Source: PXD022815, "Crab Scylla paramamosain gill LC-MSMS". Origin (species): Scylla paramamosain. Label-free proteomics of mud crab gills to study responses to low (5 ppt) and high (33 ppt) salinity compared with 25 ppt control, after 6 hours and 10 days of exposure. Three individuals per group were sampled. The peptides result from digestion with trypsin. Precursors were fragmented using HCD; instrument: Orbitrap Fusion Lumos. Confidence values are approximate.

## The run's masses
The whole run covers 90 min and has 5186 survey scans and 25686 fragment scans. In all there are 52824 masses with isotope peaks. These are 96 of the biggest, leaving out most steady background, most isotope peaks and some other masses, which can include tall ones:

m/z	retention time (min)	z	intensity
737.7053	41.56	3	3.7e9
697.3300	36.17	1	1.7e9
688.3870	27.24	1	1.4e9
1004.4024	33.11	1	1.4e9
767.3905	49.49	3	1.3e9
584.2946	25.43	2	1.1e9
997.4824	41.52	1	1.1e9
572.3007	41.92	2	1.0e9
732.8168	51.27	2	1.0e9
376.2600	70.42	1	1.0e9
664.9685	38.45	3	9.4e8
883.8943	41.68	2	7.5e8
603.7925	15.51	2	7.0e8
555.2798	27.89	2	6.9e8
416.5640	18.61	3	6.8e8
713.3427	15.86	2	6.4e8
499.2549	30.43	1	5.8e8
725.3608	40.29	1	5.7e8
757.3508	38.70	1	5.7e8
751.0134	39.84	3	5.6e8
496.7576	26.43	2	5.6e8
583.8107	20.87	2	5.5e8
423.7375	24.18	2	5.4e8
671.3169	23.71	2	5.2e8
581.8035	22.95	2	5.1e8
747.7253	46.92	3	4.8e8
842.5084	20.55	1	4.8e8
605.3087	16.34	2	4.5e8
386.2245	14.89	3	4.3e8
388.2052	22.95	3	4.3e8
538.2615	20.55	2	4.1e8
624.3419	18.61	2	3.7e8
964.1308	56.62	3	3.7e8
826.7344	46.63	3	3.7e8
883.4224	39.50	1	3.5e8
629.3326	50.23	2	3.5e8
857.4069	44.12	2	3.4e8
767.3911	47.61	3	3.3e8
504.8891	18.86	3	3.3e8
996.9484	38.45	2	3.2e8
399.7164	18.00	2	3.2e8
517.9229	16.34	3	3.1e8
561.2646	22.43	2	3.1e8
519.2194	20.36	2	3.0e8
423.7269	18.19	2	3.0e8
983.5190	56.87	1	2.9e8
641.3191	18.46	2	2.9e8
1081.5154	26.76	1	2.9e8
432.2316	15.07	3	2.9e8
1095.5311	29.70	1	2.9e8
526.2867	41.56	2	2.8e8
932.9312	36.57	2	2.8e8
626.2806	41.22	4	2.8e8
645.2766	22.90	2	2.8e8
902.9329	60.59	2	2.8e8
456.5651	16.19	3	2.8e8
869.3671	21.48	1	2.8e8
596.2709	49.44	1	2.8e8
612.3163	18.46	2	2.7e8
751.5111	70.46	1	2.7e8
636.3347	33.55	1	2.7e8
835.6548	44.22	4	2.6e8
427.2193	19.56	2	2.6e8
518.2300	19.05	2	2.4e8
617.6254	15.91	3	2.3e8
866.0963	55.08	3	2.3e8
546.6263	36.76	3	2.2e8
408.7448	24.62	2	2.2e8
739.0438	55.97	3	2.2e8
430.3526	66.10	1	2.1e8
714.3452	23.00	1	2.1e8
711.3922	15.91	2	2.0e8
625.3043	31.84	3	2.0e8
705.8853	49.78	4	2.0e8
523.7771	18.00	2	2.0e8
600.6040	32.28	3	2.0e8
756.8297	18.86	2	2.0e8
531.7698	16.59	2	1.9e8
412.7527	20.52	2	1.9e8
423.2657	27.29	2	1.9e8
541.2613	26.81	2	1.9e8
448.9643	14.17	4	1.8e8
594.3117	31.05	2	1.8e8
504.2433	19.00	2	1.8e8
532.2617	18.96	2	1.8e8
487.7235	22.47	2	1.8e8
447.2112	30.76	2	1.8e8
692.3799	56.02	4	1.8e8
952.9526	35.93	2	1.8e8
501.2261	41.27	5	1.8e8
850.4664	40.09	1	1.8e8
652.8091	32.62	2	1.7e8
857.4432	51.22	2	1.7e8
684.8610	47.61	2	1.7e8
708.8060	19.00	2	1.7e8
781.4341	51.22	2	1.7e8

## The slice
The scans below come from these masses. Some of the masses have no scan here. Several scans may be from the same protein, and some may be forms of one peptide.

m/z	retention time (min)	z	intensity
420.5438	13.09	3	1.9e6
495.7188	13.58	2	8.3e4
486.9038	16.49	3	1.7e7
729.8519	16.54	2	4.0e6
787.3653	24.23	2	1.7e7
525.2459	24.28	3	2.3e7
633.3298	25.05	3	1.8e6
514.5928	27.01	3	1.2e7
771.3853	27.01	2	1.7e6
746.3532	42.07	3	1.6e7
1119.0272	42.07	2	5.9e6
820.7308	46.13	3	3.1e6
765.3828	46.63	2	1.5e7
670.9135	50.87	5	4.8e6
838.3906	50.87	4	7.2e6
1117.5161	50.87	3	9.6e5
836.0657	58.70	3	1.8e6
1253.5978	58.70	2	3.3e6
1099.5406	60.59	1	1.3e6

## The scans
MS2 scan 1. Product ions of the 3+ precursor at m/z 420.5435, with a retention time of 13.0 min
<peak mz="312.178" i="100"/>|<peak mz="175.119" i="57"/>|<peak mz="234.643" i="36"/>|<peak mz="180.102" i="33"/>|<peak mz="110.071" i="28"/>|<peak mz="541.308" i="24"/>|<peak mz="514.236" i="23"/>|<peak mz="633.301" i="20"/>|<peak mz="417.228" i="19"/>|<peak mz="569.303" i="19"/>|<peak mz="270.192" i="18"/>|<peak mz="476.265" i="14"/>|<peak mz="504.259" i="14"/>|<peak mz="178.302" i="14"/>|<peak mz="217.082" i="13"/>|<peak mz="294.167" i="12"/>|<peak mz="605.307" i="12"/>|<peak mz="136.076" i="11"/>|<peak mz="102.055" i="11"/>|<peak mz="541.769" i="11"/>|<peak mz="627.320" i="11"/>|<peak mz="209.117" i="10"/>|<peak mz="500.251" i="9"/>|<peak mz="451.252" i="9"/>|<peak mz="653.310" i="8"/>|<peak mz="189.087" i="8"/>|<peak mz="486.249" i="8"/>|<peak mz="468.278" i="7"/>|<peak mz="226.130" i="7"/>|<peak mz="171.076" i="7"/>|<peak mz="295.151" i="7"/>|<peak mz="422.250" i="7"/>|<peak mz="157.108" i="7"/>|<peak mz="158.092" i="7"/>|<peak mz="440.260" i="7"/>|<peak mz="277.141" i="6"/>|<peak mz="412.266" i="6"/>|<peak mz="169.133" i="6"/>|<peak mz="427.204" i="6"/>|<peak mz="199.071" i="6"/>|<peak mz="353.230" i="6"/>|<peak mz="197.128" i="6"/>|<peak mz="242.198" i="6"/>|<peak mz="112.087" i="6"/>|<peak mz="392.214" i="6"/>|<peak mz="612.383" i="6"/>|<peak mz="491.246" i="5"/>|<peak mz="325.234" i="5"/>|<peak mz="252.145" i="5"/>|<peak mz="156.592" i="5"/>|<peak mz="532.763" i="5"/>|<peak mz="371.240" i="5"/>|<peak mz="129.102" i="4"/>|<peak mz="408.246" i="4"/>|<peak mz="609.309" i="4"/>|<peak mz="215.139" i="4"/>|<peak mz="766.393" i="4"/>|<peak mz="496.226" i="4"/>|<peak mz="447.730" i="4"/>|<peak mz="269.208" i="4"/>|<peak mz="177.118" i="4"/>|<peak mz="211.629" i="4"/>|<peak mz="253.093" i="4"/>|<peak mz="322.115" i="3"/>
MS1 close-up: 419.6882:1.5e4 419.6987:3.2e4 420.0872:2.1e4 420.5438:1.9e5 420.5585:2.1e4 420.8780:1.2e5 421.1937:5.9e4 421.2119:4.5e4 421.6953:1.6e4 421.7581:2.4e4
Assignments:
m/z 175.119: y1 +R
m/z 312.178: y2 +H
m/z 156.592: y2(2+)
m/z 427.204: y3 +D
m/z 514.236: y4 +S
m/z 627.320: y5 +L
m/z 270.192: b2 +RL
m/z 417.228: b3 +M[+15.9949]
m/z 209.117: b3(2+)
m/z 504.259: b4 +S
m/z 633.301: b5 +E
m/z 157.108: y1-H2O
m/z 158.092: y1-NH3
m/z 294.167: y2-H2O
m/z 295.151: y2-NH3
m/z 496.226: y4-H2O
m/z 609.309: y5-H2O
m/z 353.230: b3-CH4SO
m/z 440.260: b4-CH4SO
m/z 486.249: b4-H2O
m/z 569.303: b5-CH4SO
m/z 242.198: a2
m/z 476.265: a4
m/z 605.307: a5
m/z 189.087: SE-CO internal
m/z 199.071: SE-H2O internal
m/z 217.082: SE internal
m/z 253.093: DH internal
m/z 102.055: imm(E)
m/z 110.071: imm(H)
m/z 112.087: imm(R-NH3)
Candidates:
1. RLM[+15.9949]SELSDHR [0.99]
Protein: Tyrosinase copper-binding domain-containing protein (O3P69_015327, A0AAW0T520)

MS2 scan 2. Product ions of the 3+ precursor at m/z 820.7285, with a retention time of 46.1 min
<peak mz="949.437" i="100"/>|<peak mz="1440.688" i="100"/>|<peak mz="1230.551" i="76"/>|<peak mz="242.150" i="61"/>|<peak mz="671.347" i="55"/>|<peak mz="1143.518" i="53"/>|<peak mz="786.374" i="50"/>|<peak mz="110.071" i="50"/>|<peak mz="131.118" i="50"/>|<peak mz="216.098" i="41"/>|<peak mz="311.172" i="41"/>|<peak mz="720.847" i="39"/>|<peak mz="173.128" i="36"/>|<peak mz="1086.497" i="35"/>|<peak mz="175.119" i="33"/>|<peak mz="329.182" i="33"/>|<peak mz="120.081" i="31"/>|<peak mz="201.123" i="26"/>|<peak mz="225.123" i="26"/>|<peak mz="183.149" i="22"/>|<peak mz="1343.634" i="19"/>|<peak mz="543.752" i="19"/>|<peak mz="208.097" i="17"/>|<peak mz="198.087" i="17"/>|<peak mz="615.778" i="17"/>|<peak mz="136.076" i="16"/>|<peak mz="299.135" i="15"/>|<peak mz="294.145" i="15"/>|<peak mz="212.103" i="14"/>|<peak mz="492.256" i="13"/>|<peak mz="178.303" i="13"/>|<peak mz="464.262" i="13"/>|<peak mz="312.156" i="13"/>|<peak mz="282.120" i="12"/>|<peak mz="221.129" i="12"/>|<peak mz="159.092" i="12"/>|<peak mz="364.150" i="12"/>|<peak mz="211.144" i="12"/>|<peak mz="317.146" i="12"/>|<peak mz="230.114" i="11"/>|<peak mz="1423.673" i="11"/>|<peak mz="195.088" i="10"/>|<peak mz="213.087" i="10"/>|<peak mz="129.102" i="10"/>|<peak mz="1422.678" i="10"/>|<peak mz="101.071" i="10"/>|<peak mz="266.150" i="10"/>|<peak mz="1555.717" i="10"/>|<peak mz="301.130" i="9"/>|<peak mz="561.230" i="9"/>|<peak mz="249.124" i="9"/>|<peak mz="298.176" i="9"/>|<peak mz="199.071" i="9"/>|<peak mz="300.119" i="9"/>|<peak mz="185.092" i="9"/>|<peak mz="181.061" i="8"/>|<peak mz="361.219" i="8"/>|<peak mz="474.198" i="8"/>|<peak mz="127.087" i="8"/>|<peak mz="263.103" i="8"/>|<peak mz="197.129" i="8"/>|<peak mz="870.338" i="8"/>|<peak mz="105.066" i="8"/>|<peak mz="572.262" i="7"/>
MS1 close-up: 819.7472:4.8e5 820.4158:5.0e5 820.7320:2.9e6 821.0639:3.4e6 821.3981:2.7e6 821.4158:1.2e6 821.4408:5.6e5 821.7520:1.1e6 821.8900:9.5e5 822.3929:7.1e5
Assignments:
m/z 175.119: y1 +R
m/z 361.219: y3 +SV
m/z 671.347: y7
m/z 786.374: y8 +D
m/z 949.437: y9 +Y
m/z 1086.497: y10 +H
m/z 543.752: y10(2+)
m/z 1143.518: y11 +G
m/z 572.262: y11(2+)
m/z 1230.551: y12 +S
m/z 615.778: y12(2+)
m/z 1343.634: y13 +L
m/z 1440.688: y14 +P
m/z 720.847: y14(2+)
m/z 1555.717: y15 +D
m/z 242.150: b2 +LQ
m/z 329.182: b3 +S
m/z 1422.678: y14-H2O
m/z 1423.673: y14-NH3
m/z 225.123: b2-NH3
m/z 311.172: b3-H2O
m/z 312.156: b3-NH3
m/z 173.128: SL-CO internal
m/z 183.149: PL-CO internal
m/z 185.092: DP-CO internal
m/z 195.088: GH internal
m/z 198.087: QS-H2O internal
m/z 201.123: SL internal
m/z 211.144: PL internal
m/z 212.103: QT-H2O internal
m/z 213.087: DP internal
m/z 216.098: QS internal
m/z 221.129: TF-CO internal
m/z 230.114: QT internal
m/z 249.124: TF internal
m/z 263.103: FD internal
m/z 282.120: SGH internal
m/z 298.176: PLS internal
m/z 299.135: SQT-H2O internal
m/z 301.130: HY internal
m/z 317.146: SQT internal
m/z 364.150: TFD internal
m/z 492.256: PLSGH internal
m/z 101.071: imm(Q)
m/z 110.071: imm(H)
m/z 120.081: imm(F)
m/z 136.076: imm(Y)
Candidates:
1. LQSLSQTFDPLSGHYDD[-18.0106]GGVSVR [0.85]
Protein: Tyrosinase copper-binding domain-containing protein (O3P69_015327, A0AAW0T520)

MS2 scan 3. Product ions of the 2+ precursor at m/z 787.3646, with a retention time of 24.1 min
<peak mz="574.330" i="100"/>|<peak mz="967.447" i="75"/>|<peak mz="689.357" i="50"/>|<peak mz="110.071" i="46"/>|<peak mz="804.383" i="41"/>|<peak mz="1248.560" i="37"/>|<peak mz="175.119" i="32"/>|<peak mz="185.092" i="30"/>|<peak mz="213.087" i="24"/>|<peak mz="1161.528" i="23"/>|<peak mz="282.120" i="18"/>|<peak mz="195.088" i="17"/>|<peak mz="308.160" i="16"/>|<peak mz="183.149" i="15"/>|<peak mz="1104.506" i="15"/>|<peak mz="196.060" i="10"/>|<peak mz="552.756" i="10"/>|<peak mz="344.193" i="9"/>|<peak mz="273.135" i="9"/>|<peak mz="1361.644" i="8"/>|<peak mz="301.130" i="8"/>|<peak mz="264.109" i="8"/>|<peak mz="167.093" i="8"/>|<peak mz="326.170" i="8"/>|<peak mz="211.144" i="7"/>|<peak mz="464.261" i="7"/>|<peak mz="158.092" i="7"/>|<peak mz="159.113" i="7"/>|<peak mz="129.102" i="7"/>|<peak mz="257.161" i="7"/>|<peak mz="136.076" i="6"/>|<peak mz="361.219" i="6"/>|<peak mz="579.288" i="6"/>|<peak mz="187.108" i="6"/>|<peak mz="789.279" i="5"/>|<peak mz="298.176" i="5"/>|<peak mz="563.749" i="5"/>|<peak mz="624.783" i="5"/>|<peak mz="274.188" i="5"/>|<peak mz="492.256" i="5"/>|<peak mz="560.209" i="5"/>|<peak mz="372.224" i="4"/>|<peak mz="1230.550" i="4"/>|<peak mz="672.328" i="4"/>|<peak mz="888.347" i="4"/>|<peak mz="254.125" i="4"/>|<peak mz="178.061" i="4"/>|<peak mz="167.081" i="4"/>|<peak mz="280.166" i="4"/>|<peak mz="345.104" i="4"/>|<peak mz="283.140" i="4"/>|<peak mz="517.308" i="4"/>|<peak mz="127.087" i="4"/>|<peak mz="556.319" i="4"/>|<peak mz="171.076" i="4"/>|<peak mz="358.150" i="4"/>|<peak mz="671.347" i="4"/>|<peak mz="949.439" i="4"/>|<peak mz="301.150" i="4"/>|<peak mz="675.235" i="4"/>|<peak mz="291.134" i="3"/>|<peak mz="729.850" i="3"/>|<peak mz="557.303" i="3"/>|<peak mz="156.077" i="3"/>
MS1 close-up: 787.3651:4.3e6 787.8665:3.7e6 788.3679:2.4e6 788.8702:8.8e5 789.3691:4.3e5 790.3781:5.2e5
Assignments:
m/z 175.119: y1 +R
m/z 274.188: y2 +V
m/z 361.219: y3 +S
m/z 517.308: y5 +GV
m/z 574.330: y6 +G
m/z 689.357: y7 +D
m/z 804.383: y8 +D
m/z 967.447: y9 +Y
m/z 1104.506: y10 +H
m/z 552.756: y10(2+)
m/z 1161.528: y11 +G
m/z 1248.560: y12 +S
m/z 624.783: y12(2+)
m/z 1361.644: y13 +L
m/z 729.850: y14(2+) +P
m/z 213.087: b2 +DP
m/z 326.170: b3 +L
m/z 158.092: y1-NH3
m/z 257.161: y2-NH3
m/z 344.193: y3-NH3
m/z 556.319: y6-H2O
m/z 557.303: y6-NH3
m/z 671.347: y7-H2O
m/z 672.328: y7-NH3
m/z 949.439: y9-H2O
m/z 1230.550: y12-H2O
m/z 308.160: b3-H2O
m/z 185.092: a2
m/z 298.176: a3
m/z 159.113: VS-CO internal
m/z 167.093: GH-CO internal
m/z 183.149: PL-CO internal
m/z 187.108: VS internal
m/z 195.088: GH internal
m/z 211.144: PL internal
m/z 264.109: SGH-H2O internal
m/z 273.135: HY-CO internal
m/z 282.120: SGH internal
m/z 301.130: HY internal
m/z 301.150: GGVS internal
m/z 345.104: DDGG internal
m/z 358.150: GHY internal
m/z 492.256: PLSGH internal
m/z 110.071: imm(H)
m/z 136.076: imm(Y)
Candidates:
1. DPLSGHYDDGGVSVR [0.99]
Protein: Tyrosinase copper-binding domain-containing protein (O3P69_015327, A0AAW0T520)

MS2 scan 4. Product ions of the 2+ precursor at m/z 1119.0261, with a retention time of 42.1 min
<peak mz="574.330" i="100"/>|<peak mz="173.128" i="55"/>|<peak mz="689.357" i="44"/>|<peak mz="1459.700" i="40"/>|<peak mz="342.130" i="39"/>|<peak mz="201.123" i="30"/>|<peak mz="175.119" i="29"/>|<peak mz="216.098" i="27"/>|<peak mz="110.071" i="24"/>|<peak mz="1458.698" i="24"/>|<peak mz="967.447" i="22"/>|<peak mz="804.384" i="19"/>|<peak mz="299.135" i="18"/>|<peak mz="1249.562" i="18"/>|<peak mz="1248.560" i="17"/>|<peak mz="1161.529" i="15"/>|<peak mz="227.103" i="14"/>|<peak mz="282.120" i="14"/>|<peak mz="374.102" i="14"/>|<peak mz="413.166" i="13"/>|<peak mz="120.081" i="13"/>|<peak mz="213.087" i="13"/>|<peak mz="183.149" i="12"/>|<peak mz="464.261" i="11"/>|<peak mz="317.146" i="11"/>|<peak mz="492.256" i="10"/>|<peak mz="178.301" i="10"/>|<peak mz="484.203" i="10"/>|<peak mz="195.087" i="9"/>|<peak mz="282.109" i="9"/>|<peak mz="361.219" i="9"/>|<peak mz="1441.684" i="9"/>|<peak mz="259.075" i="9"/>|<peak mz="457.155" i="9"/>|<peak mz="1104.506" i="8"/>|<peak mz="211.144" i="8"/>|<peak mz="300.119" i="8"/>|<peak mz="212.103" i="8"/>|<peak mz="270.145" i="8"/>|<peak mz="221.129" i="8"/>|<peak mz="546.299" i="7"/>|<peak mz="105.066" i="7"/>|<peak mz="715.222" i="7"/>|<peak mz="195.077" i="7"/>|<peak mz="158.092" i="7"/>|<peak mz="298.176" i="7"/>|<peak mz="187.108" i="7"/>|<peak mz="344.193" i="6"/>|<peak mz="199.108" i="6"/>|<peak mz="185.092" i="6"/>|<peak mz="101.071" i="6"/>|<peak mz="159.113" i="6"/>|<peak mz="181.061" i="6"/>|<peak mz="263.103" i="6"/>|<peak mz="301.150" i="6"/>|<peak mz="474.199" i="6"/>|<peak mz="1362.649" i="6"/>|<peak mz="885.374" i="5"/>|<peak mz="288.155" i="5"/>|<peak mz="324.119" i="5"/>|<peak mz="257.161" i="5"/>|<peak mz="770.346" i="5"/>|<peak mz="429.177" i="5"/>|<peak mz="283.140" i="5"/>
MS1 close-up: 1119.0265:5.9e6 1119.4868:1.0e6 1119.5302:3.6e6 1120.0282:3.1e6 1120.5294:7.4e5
Compared with scan 3, this peptide measures about 663.32 Da heavier. Recurring here: that scan's y3, y6, y7, y8, y9, y10, y11 and y12.
Assignments:
m/z 175.119: y1 +R
m/z 361.219: y3 +SV
m/z 574.330: y6 +GGV
m/z 689.357: y7 +D
m/z 804.384: y8 +D
m/z 967.447: y9 +Y
m/z 1104.506: y10 +H
m/z 1161.529: y11 +G
m/z 1248.560: y12 +S
m/z 1458.698: y14 +PL
m/z 201.123: b2 +SL
m/z 288.155: b3 +S
m/z 158.092: y1-NH3
m/z 257.161: y2-NH3
m/z 344.193: y3-NH3
m/z 270.145: b3-H2O
m/z 173.128: a2
m/z 159.113: VS-CO internal
m/z 183.149: PL-CO internal
m/z 185.092: DP-CO internal
m/z 187.108: VS internal
m/z 195.087: GH internal
m/z 211.144: PL internal
m/z 213.087: DP internal
m/z 216.098: SQ internal
m/z 263.103: FD internal
m/z 282.120: SGH internal
m/z 298.176: PLS internal
m/z 299.135: SQT-H2O internal
m/z 301.150: GGVS internal
m/z 317.146: SQT internal
m/z 492.256: PLSGH internal
m/z 101.071: imm(Q)
m/z 110.071: imm(H)
m/z 120.081: imm(F)
m/z 1249.562: y12+i
m/z 1459.700: y14+i
Candidates:
1. SLSQTFDPLSGHYDDGGVSVR [0.99]
Protein: Tyrosinase copper-binding domain-containing protein (O3P69_015327, A0AAW0T520)

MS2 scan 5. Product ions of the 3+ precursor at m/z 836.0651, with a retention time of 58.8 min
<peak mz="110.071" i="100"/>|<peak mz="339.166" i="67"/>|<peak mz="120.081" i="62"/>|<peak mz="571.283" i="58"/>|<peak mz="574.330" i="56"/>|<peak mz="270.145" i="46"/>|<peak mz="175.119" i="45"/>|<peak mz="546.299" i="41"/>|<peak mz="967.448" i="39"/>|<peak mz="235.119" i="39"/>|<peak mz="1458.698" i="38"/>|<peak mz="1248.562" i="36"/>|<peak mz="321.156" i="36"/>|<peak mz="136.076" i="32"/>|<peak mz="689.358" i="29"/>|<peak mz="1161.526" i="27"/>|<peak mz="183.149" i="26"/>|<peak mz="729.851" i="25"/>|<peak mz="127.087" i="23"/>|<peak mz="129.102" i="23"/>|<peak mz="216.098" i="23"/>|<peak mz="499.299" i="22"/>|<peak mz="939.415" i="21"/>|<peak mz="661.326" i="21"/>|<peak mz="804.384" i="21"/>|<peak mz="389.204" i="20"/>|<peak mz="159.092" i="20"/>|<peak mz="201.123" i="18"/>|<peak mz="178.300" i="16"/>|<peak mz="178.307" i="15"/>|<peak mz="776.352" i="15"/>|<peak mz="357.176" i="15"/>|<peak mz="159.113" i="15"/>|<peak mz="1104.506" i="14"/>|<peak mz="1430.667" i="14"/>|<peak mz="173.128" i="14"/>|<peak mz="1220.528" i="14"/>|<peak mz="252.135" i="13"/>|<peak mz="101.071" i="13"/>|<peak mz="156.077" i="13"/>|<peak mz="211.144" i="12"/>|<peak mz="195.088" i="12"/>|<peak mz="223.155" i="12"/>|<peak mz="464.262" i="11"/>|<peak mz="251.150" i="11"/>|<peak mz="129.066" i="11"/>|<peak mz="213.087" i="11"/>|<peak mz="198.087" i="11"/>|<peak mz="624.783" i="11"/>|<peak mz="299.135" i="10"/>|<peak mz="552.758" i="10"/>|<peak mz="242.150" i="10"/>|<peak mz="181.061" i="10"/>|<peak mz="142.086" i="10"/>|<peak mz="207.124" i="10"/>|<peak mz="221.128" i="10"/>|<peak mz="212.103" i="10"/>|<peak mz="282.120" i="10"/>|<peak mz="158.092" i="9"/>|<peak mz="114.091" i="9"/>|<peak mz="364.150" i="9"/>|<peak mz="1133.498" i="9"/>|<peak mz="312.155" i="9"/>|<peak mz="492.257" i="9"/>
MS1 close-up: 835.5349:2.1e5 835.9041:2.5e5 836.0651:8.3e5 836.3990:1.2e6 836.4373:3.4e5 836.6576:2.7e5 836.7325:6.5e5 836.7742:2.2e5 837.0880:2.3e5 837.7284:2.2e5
Compared with scan 4, this peptide measures about 269.14 Da heavier. Recurring here: that scan's y6, y7, y8, y9, y10, y11, y12 and y14.
Assignments:
m/z 175.119: y1 +R
m/z 574.330: y6
m/z 689.358: y7 +D
m/z 804.384: y8 +D
m/z 967.448: y9 +Y
m/z 1104.506: y10 +H
m/z 552.758: y10(2+)
m/z 1161.526: y11 +G
m/z 1248.562: y12 +S
m/z 624.783: y12(2+)
m/z 1458.698: y14 +PL
m/z 729.851: y14(2+)
m/z 142.086: b1 +[+27.9949]-L
m/z 270.145: b2 +Q
m/z 357.176: b3 +S
m/z 158.092: y1-NH3
m/z 499.299: y5-H2O
m/z 252.135: b2-H2O
m/z 339.166: b3-H2O
m/z 114.091: a1
m/z 242.150: a2
m/z 173.128: SL-CO internal
m/z 183.149: PL-CO internal
m/z 195.088: GH internal
m/z 198.087: QS-H2O internal
m/z 201.123: SL internal
m/z 211.144: PL internal
m/z 213.087: DP internal
m/z 216.098: QS internal
m/z 282.120: SGH internal
m/z 364.150: TFD internal
m/z 492.257: PLSGH internal
m/z 101.071: imm(Q)
m/z 110.071: imm(H)
m/z 120.081: imm(F)
m/z 136.076: imm(Y)
Candidates:
1. [+27.9949]-LQSLSQTFDPLSGHYDDGGVSVR [0.90]
Protein: Tyrosinase copper-binding domain-containing protein (O3P69_015327, A0AAW0T520)

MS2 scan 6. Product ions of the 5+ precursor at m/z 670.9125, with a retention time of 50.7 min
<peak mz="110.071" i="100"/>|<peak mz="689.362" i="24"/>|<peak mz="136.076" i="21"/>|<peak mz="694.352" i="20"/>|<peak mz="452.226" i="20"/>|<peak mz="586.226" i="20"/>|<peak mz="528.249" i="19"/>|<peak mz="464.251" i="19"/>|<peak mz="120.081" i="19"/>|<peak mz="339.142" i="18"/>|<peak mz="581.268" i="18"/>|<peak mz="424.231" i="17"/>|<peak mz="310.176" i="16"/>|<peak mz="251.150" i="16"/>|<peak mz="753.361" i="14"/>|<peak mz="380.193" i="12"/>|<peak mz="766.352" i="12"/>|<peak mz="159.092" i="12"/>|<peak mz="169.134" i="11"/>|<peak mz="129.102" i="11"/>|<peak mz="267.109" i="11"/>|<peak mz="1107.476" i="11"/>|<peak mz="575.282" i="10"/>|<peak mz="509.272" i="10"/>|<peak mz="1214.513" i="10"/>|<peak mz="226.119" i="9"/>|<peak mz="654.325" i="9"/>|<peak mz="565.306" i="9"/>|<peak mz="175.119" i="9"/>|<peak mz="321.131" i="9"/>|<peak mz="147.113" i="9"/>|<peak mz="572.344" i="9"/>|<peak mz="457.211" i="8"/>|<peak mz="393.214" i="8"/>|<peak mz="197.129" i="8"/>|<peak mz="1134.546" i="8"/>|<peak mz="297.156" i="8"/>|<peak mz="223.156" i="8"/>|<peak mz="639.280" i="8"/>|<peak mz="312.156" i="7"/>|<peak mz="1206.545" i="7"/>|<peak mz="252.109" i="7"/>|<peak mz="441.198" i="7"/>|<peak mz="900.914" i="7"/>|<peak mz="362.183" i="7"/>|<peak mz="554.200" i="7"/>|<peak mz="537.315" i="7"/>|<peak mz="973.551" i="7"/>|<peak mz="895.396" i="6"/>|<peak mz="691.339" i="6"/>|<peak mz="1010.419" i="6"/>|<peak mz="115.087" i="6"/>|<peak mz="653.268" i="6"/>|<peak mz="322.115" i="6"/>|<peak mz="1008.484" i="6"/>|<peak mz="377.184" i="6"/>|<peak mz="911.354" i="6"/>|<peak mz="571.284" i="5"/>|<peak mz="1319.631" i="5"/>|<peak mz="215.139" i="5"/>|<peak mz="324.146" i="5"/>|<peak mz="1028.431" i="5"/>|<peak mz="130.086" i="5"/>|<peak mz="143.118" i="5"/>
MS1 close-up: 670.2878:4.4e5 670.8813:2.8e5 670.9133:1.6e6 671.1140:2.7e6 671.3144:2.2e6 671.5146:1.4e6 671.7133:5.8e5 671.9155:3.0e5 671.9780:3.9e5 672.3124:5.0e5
Assignments:
m/z 147.113: y1 +K
m/z 310.176: y2 +Y
m/z 457.211: y3 +M[+15.9949]
m/z 528.249: y4 +A
m/z 753.361: y6 +PQ
m/z 377.184: y6(2+)
m/z 452.226: b4
m/z 565.306: b5 +L
m/z 694.352: b6 +E
m/z 1134.546: b10
m/z 900.914: b15(2+)
m/z 129.102: y1-H2O
m/z 130.086: y1-NH3
m/z 393.214: y3-CH4SO
m/z 464.251: y4-CH4SO
m/z 639.280: y5-NH3
m/z 689.362: y6-CH4SO
m/z 1008.484: y9-CH4SO
m/z 297.156: b3-H2O
m/z 424.231: a4
m/z 537.315: a5
m/z 169.134: PV-CO internal
m/z 197.129: PV internal
m/z 223.156: HL-CO internal
m/z 226.119: PQ internal
m/z 251.150: HL internal
m/z 252.109: NH internal
m/z 267.109: HE internal
m/z 312.156: PVD internal
m/z 321.131: SNH-H2O internal
m/z 324.146: HW internal
m/z 339.142: SNH internal
m/z 362.183: HLE-H2O internal
m/z 380.193: HLE internal
m/z 441.198: EPVD internal
m/z 554.200: HWDD internal
m/z 691.339: PVDELH internal
m/z 110.071: imm(H)
m/z 120.081: imm(F)
m/z 136.076: imm(Y)
m/z 159.092: imm(W)
Candidates:
1. LSNHLEPVDELHWDDVIHEGFDPQAM[+15.9949]YK [0.90]
Protein: Tyrosinase copper-binding domain-containing protein (O3P69_015327, A0AAW0T520)

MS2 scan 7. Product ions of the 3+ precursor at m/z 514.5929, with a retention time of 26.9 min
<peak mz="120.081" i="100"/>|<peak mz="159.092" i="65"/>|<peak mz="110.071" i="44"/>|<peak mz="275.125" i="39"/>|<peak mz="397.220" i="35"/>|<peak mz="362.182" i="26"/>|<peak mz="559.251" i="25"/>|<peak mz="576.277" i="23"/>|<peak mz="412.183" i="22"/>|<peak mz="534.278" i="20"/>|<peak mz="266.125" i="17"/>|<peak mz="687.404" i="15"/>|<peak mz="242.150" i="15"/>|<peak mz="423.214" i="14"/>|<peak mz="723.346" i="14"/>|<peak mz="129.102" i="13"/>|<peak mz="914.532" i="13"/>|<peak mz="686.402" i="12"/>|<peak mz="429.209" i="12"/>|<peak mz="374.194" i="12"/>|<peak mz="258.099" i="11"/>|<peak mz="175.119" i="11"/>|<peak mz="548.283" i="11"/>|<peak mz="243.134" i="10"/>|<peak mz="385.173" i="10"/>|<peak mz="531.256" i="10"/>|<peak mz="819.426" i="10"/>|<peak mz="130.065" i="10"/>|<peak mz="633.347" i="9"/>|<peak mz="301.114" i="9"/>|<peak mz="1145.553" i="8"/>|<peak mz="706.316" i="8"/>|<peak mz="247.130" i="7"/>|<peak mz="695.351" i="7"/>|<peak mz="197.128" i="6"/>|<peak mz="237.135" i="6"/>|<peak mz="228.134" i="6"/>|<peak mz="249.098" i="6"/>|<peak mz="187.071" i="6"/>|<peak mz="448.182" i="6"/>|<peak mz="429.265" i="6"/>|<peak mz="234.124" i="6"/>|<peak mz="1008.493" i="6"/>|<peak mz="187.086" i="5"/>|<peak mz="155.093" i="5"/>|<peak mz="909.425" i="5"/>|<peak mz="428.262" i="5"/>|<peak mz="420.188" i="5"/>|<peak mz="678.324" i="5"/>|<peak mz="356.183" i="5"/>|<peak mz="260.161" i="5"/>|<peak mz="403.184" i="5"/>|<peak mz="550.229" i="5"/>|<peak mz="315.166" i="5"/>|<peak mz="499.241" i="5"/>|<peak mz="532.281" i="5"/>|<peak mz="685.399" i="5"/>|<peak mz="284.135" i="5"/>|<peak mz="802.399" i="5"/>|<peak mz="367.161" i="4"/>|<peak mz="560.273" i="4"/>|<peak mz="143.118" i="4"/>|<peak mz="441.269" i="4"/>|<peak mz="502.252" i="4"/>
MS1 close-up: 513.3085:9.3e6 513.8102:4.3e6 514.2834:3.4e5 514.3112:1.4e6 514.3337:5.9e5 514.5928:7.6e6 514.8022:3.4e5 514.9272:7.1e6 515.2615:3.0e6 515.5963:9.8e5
Assignments:
m/z 260.161: y2 +QL
m/z 397.220: y3 +H
m/z 534.278: y4 +H
m/z 633.347: y5 +V
m/z 819.426: y6 +W
m/z 315.166: b3 +KGE
m/z 429.209: b4 +N
m/z 576.277: b5 +F
m/z 723.346: b6 +F
m/z 909.425: b7 +W
m/z 1008.493: b8 +V
m/z 1145.553: b9 +H
m/z 242.150: y2-H2O
m/z 243.134: y2-NH3
m/z 802.399: y6-NH3
m/z 412.183: b4-NH3
m/z 559.251: b5-NH3
m/z 706.316: b6-NH3
m/z 548.283: a5
m/z 695.351: a6
m/z 187.071: GE internal
m/z 237.135: VH internal
m/z 247.130: HH-CO internal
m/z 266.125: HQ internal
m/z 275.125: HH internal
m/z 301.114: GEN internal
m/z 374.194: VHH internal
m/z 403.184: HHQ internal
m/z 423.214: WVH internal
m/z 448.182: GENF internal
m/z 502.252: VHHQ internal
m/z 560.273: WVHH internal
m/z 110.071: imm(H)
m/z 120.081: imm(F)
m/z 159.092: imm(W)
Candidates:
1. KGENFFWVHHQL [0.99]
Protein: Tyrosinase copper-binding domain-containing protein (O3P69_015327, A0AAW0T520)

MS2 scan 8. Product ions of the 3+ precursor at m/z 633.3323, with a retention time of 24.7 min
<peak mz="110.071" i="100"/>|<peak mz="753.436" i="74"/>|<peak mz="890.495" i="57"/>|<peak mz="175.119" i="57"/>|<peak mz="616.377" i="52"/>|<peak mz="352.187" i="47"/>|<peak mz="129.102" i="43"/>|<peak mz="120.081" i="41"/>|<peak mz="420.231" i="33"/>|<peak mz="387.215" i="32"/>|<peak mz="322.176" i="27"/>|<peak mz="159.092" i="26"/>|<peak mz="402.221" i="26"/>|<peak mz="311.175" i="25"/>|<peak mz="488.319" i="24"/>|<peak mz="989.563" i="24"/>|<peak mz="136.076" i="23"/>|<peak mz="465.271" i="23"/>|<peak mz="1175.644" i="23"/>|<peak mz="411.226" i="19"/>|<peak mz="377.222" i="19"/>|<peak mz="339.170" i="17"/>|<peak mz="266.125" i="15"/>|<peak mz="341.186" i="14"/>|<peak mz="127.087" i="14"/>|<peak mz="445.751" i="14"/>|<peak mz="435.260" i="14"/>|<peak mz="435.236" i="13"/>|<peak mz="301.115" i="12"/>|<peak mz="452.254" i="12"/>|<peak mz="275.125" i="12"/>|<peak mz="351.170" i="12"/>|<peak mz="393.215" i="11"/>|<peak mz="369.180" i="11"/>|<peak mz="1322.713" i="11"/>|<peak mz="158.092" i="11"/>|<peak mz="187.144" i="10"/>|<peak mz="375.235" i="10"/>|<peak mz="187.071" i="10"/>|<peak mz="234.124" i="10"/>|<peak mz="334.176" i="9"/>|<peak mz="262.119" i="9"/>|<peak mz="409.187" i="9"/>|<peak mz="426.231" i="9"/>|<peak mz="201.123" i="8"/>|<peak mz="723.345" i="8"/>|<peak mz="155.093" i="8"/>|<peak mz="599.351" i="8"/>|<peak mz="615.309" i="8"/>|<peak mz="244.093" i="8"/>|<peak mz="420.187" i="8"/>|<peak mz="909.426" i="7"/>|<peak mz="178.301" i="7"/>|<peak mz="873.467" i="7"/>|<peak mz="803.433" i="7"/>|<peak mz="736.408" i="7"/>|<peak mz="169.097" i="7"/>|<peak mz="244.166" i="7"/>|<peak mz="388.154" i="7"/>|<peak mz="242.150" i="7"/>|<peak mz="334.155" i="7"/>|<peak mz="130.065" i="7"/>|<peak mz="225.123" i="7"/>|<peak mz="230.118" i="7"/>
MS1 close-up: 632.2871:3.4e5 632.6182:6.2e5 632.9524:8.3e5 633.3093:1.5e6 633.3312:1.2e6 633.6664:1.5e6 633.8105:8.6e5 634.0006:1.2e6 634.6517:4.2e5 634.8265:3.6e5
Compared with scan 7, this peptide measures about 356.22 Da heavier. Shared peaks include that scan's b6 and b7. Shifted by that mass: scan 7's y2 to 616.377 (y5 here), y3 to 753.436 (y6 here), y4 to 890.495 (y7 here), y5 to 989.563 (y8 here), y6 to 1175.644 (y9 here).
Assignments:
m/z 175.119: y1 +R
m/z 375.235: y3 +TV
m/z 488.319: y4 +L
m/z 616.377: y5 +Q
m/z 753.436: y6 +H
m/z 377.222: y6(2+)
m/z 890.495: y7 +H
m/z 445.751: y7(2+)
m/z 989.563: y8 +V
m/z 1175.644: y9 +W
m/z 1322.713: y10 +F
m/z 723.345: b6
m/z 909.426: b7 +W
m/z 158.092: y1-NH3
m/z 599.351: y5-NH3
m/z 736.408: y6-NH3
m/z 873.467: y7-NH3
m/z 169.097: b2-NH3
m/z 187.071: GE internal
m/z 201.123: TV internal
m/z 234.124: NF-CO internal
m/z 242.150: QL internal
m/z 244.093: EN internal
m/z 262.119: NF internal
m/z 266.125: HQ internal
m/z 275.125: HH internal
m/z 301.115: GEN internal
m/z 334.155: FW internal
m/z 409.187: NFF internal
m/z 110.071: imm(H)
m/z 120.081: imm(F)
m/z 159.092: imm(W)
Candidates:
1. KGENFFWVHHQLTVR [0.99]
Protein: Tyrosinase copper-binding domain-containing protein (O3P69_015327, A0AAW0T520)

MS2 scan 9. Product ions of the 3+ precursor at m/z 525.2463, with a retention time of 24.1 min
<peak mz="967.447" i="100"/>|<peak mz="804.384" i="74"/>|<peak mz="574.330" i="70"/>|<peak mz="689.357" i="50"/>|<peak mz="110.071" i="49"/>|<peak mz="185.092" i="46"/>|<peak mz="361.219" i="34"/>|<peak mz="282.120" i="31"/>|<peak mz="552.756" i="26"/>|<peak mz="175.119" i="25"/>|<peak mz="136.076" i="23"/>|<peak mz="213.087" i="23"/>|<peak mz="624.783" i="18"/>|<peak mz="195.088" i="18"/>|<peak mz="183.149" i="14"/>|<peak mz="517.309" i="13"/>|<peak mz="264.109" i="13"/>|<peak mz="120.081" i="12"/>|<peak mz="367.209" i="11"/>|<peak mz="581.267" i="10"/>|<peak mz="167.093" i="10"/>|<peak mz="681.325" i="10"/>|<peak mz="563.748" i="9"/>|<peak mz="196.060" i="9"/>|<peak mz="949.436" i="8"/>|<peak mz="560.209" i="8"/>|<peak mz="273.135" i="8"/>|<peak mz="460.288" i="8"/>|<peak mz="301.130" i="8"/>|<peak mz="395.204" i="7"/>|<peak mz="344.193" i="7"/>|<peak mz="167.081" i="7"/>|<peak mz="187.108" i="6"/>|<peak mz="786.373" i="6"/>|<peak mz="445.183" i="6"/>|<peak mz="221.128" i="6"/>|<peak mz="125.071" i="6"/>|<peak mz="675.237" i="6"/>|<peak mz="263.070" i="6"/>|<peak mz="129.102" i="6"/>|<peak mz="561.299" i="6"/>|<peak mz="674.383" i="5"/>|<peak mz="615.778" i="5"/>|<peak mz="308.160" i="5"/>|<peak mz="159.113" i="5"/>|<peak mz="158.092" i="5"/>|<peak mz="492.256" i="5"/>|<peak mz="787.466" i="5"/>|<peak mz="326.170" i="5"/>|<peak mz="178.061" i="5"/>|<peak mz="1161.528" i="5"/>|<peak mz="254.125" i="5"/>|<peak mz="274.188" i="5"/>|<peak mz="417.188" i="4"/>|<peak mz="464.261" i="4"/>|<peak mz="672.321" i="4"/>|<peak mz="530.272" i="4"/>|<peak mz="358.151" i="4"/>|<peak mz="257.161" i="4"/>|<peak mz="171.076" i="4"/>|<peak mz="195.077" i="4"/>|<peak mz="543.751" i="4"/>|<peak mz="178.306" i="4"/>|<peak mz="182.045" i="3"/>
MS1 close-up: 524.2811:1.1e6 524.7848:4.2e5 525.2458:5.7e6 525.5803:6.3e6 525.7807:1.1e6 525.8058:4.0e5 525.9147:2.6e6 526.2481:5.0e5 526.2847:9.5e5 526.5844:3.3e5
The same neutral mass as scan 3, in a different charge state and at about the same time. The peaks in common include scan 3's y5, y6, y7, y8, y9, y10(2+), y11 and y12(2+).
Assignments:
m/z 175.119: y1 +R
m/z 274.188: y2 +V
m/z 361.219: y3 +S
m/z 460.288: y4 +V
m/z 517.309: y5 +G
m/z 574.330: y6 +G
m/z 689.357: y7 +D
m/z 804.384: y8 +D
m/z 967.447: y9 +Y
m/z 552.756: y10(2+) +H
m/z 1161.528: y11 +G
m/z 581.267: y11(2+)
m/z 624.783: y12(2+) +S
m/z 681.325: y13(2+) +L
m/z 213.087: b2 +DP
m/z 326.170: b3 +L
m/z 158.092: y1-NH3
m/z 257.161: y2-NH3
m/z 344.193: y3-NH3
m/z 786.373: y8-H2O
m/z 949.436: y9-H2O
m/z 543.751: y10-H2O(2+)
m/z 615.778: y12-H2O(2+)
m/z 195.077: b2-H2O
m/z 308.160: b3-H2O
m/z 185.092: a2
m/z 159.113: VS-CO internal
m/z 167.093: GH-CO internal
m/z 187.108: VS internal
m/z 195.088: GH internal
m/z 264.109: SGH-H2O internal
m/z 273.135: HY-CO internal
m/z 282.120: SGH internal
m/z 301.130: HY internal
m/z 358.151: GHY internal
m/z 395.204: LSGH internal
m/z 445.183: SGHY internal
m/z 492.256: PLSGH internal
m/z 110.071: imm(H)
m/z 136.076: imm(Y)
Candidates:
1. DPLSGHYDDGGVSVR [0.99]
Protein: Tyrosinase copper-binding domain-containing protein (O3P69_015327, A0AAW0T520)

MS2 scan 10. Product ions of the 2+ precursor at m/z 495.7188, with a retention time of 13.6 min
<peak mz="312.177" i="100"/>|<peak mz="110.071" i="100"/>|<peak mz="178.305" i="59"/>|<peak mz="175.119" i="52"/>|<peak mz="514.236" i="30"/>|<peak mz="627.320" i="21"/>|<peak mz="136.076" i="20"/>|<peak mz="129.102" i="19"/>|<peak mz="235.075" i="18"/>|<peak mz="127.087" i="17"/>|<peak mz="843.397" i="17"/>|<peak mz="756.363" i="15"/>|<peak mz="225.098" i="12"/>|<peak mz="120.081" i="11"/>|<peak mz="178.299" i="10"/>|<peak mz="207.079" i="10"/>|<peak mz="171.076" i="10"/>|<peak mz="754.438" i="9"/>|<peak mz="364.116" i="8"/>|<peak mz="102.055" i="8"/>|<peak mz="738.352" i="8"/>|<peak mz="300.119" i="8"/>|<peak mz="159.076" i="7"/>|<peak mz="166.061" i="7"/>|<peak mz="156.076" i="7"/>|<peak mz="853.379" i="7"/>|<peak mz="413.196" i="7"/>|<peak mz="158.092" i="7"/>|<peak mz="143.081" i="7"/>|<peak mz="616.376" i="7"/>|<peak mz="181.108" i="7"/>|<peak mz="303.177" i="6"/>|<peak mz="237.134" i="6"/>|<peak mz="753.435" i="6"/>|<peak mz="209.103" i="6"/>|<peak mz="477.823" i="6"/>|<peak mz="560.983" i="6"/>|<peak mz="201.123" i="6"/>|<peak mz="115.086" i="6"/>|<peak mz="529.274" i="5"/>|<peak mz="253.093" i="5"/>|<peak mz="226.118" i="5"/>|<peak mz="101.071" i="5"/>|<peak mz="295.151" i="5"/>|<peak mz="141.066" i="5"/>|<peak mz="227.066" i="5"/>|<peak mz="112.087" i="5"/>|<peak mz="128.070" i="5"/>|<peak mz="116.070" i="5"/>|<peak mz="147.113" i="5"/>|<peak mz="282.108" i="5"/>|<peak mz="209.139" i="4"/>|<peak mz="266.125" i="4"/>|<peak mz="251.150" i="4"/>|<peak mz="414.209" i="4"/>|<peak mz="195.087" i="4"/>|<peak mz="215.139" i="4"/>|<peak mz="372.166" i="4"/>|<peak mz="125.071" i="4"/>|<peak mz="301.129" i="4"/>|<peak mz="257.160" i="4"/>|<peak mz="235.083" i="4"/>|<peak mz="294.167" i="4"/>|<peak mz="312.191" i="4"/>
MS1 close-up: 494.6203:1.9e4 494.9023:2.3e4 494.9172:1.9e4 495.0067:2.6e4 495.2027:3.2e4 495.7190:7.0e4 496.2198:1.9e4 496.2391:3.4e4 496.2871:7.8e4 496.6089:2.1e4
Against scan 1, this peptide measures about 269.19 Da lighter. Recurring here: that scan's y1, y2, y4 and y5. Moved by the same mass: that scan's b4 to 235.075 (b2 here), b5 to 364.116 (b3 here).
Assignments:
m/z 175.119: y1 +R
m/z 312.177: y2 +H
m/z 514.236: y4 +SD
m/z 627.320: y5 +L
m/z 756.363: y6 +E
m/z 843.397: y7 +S
m/z 235.075: b2 +M[+15.9949]S
m/z 364.116: b3 +E
m/z 158.092: y1-NH3
m/z 294.167: y2-H2O
m/z 295.151: y2-NH3
m/z 738.352: y6-H2O
m/z 413.196: y7-H2O(2+)
m/z 171.076: b2-CH4SO
m/z 300.119: b3-CH4SO
m/z 207.079: a2
m/z 201.123: LS internal
m/z 225.098: DH-CO internal
m/z 253.093: DH internal
m/z 102.055: imm(E)
m/z 110.071: imm(H)
m/z 112.087: imm(R-NH3)
Candidates:
1. M[+15.9949]SELSDHR [0.99]
Protein: Tyrosinase copper-binding domain-containing protein (O3P69_015327, A0AAW0T520)

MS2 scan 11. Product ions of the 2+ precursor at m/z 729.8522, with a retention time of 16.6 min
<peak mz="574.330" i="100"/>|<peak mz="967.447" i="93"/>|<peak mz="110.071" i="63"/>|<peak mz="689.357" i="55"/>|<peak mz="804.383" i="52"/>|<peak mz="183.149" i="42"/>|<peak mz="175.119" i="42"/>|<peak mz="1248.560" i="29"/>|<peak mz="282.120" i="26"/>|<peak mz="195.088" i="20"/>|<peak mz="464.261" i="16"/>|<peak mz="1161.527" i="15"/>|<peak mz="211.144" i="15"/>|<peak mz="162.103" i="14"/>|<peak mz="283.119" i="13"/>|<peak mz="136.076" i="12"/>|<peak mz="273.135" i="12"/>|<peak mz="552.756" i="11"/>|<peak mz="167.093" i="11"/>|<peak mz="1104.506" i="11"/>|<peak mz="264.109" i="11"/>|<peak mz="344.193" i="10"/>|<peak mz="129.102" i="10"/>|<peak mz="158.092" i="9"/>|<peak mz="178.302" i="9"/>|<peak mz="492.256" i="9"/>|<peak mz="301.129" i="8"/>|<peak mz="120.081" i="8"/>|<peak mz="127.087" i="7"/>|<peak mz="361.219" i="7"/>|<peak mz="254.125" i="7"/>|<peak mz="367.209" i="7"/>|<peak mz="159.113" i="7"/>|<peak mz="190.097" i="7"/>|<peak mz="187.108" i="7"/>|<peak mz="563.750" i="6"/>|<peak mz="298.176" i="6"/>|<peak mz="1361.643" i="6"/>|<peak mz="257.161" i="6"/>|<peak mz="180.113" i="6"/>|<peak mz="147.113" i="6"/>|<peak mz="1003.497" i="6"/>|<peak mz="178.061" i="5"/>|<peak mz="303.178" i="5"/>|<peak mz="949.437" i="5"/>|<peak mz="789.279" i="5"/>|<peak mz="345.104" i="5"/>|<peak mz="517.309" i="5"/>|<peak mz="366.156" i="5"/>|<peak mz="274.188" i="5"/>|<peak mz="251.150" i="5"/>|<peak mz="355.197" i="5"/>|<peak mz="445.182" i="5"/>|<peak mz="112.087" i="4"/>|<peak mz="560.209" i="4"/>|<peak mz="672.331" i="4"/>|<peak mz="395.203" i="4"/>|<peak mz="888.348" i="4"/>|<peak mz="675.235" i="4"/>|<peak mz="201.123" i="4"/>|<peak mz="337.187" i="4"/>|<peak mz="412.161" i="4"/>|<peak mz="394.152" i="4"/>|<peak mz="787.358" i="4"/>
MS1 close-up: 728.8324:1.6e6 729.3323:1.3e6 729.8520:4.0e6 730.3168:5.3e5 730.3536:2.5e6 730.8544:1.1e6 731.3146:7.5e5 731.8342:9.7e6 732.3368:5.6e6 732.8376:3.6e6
Relative to scan 3, the neutral mass is about 115.02 Da lighter. The peaks in common include scan 3's y7, y8, y9, y10, y10(2+), y11, y12 and y13. Shifted by that mass: scan 3's b3 to 211.144 (b2 here).
Assignments:
m/z 175.119: y1 +R
m/z 274.188: y2 +V
m/z 361.219: y3 +S
m/z 517.309: y5 +GV
m/z 574.330: y6 +G
m/z 689.357: y7 +D
m/z 804.383: y8 +D
m/z 967.447: y9 +Y
m/z 1104.506: y10 +H
m/z 552.756: y10(2+)
m/z 1161.527: y11 +G
m/z 1248.560: y12 +S
m/z 1361.643: y13 +L
m/z 211.144: b2 +PL
m/z 298.176: b3 +S
m/z 355.197: b4 +G
m/z 492.256: b5 +H
m/z 158.092: y1-NH3
m/z 257.161: y2-NH3
m/z 344.193: y3-NH3
m/z 672.331: y7-NH3
m/z 787.358: y8-NH3
m/z 949.437: y9-H2O
m/z 337.187: b4-H2O
m/z 183.149: a2
m/z 464.261: a5
m/z 159.113: VS-CO internal
m/z 167.093: GH-CO internal
m/z 187.108: VS internal
m/z 195.088: GH internal
m/z 201.123: LS internal
m/z 264.109: SGH-H2O internal
m/z 273.135: HY-CO internal
m/z 282.120: SGH internal
m/z 301.129: HY internal
m/z 345.104: DDGG internal
m/z 395.203: LSGH internal
m/z 445.182: SGHY internal
m/z 110.071: imm(H)
m/z 112.087: imm(R-NH3)
m/z 136.076: imm(Y)
Candidates:
1. PLSGHYDDGGVSVR [0.99]
Protein: Tyrosinase copper-binding domain-containing protein (O3P69_015327, A0AAW0T520)

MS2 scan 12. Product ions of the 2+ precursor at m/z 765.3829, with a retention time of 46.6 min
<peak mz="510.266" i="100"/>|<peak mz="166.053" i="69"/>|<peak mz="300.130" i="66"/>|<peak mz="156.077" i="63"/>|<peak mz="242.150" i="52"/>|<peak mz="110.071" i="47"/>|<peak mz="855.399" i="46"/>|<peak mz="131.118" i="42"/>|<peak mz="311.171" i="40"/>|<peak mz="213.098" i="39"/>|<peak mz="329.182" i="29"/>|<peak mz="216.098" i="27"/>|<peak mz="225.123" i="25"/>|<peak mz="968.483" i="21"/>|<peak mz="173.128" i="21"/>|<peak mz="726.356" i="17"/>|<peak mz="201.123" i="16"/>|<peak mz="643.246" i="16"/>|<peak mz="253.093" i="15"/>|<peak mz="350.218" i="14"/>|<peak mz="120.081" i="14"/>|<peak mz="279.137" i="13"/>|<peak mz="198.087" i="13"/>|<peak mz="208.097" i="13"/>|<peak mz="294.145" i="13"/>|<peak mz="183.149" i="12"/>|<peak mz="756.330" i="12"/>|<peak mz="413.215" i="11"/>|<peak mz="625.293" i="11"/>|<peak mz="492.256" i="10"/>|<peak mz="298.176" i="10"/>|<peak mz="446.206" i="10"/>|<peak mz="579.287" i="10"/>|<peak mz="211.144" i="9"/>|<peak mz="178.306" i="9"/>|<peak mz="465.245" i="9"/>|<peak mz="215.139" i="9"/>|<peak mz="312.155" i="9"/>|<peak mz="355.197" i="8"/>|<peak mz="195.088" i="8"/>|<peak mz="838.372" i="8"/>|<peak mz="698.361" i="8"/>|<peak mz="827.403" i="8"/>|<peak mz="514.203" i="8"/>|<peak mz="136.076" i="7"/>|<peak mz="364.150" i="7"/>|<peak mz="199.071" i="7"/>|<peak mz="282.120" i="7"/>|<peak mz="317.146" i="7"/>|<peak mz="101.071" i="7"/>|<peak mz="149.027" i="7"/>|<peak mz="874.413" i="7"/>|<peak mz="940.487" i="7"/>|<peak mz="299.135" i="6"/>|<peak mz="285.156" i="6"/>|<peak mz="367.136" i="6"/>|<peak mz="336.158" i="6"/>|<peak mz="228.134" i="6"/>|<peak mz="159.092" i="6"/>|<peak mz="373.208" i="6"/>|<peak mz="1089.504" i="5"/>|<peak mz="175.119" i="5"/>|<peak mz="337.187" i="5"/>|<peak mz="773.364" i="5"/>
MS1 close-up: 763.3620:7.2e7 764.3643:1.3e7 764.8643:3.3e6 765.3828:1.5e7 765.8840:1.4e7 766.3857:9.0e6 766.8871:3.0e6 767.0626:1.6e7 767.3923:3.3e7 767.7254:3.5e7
Compared with scan 2, the neutral mass is about 930.41 Da lighter. Recurring here: scan 2's b2 and b3. Shifted by that mass: scan 2's y12 to 300.130 (y3 here), y13 to 413.215 (y4 here), y14 to 510.266 (y5 here), y15 to 625.293 (y6 here).
Assignments:
m/z 156.077: y1 +H
m/z 213.098: y2 +G
m/z 300.130: y3 +S
m/z 413.215: y4 +L
m/z 510.266: y5 +P
m/z 625.293: y6 +D
m/z 242.150: b2 +LQ
m/z 329.182: b3 +S
m/z 195.088: y2-H2O
m/z 282.120: y3-H2O
m/z 492.256: y5-H2O
m/z 855.399: y8-H2O
m/z 225.123: b2-NH3
m/z 311.171: b3-H2O
m/z 312.155: b3-NH3
m/z 173.128: SL-CO internal
m/z 183.149: PL-CO internal
m/z 198.087: QS-H2O internal
m/z 201.123: SL internal
m/z 211.144: PL internal
m/z 216.098: QS internal
m/z 298.176: PLS internal
m/z 299.135: SQT-H2O internal
m/z 317.146: SQT internal
m/z 355.197: PLSG internal
m/z 364.150: TFD internal
m/z 101.071: imm(Q)
m/z 110.071: imm(H)
m/z 120.081: imm(F)
Candidates:
1. LQSLSQTFDPLSGH [0.99]
Protein: Tyrosinase copper-binding domain-containing protein (O3P69_015327, A0AAW0T520)

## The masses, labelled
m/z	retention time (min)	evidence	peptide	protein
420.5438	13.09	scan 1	RLM[+15.9949]SELSDHR	Tyrosinase copper-binding domain-containing protein (A0AAW0T520)
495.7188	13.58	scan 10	M[+15.9949]SELSDHR	Tyrosinase copper-binding domain-containing protein (A0AAW0T520)
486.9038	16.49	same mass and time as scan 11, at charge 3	PLSGHYDDGGVSVR	Tyrosinase copper-binding domain-containing protein (A0AAW0T520)
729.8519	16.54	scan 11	PLSGHYDDGGVSVR	Tyrosinase copper-binding domain-containing protein (A0AAW0T520)
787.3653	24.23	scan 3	DPLSGHYDDGGVSVR	Tyrosinase copper-binding domain-containing protein (A0AAW0T520)
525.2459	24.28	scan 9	DPLSGHYDDGGVSVR	Tyrosinase copper-binding domain-containing protein (A0AAW0T520)
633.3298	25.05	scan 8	KGENFFWVHHQLTVR	Tyrosinase copper-binding domain-containing protein (A0AAW0T520)
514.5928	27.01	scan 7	KGENFFWVHHQL	Tyrosinase copper-binding domain-containing protein (A0AAW0T520)
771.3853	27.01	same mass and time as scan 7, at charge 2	KGENFFWVHHQL	Tyrosinase copper-binding domain-containing protein (A0AAW0T520)
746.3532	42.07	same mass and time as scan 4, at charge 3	SLSQTFDPLSGHYDDGGVSVR	Tyrosinase copper-binding domain-containing protein (A0AAW0T520)
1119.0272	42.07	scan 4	SLSQTFDPLSGHYDDGGVSVR	Tyrosinase copper-binding domain-containing protein (A0AAW0T520)
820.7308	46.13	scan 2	LQSLSQTFDPLSGHYDD[-18.0106]GGVSVR	Tyrosinase copper-binding domain-containing protein (A0AAW0T520)
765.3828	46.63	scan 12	LQSLSQTFDPLSGH	Tyrosinase copper-binding domain-containing protein (A0AAW0T520)
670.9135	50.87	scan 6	LSNHLEPVDELHWDDVIHEGFDPQAM[+15.9949]YK	Tyrosinase copper-binding domain-containing protein (A0AAW0T520)
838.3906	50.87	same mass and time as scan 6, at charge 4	LSNHLEPVDELHWDDVIHEGFDPQAM[+15.9949]YK	Tyrosinase copper-binding domain-containing protein (A0AAW0T520)
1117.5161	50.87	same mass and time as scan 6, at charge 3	LSNHLEPVDELHWDDVIHEGFDPQAM[+15.9949]YK	Tyrosinase copper-binding domain-containing protein (A0AAW0T520)
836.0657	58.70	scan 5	[+27.9949]-LQSLSQTFDPLSGHYDDGGVSVR	Tyrosinase copper-binding domain-containing protein (A0AAW0T520)
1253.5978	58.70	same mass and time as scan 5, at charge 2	[+27.9949]-LQSLSQTFDPLSGHYDDGGVSVR	Tyrosinase copper-binding domain-containing protein (A0AAW0T520)
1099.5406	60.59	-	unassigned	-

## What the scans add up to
- Scans 1, 2, 3, 4, 5, 6, 7, 8, 9, 10, 11 and 12: 10 peptides of Tyrosinase copper-binding domain-containing protein (O3P69_015327, A0AAW0T520). These scans cover residues 48-80, 233-247 and 253-280 of its 668 residues.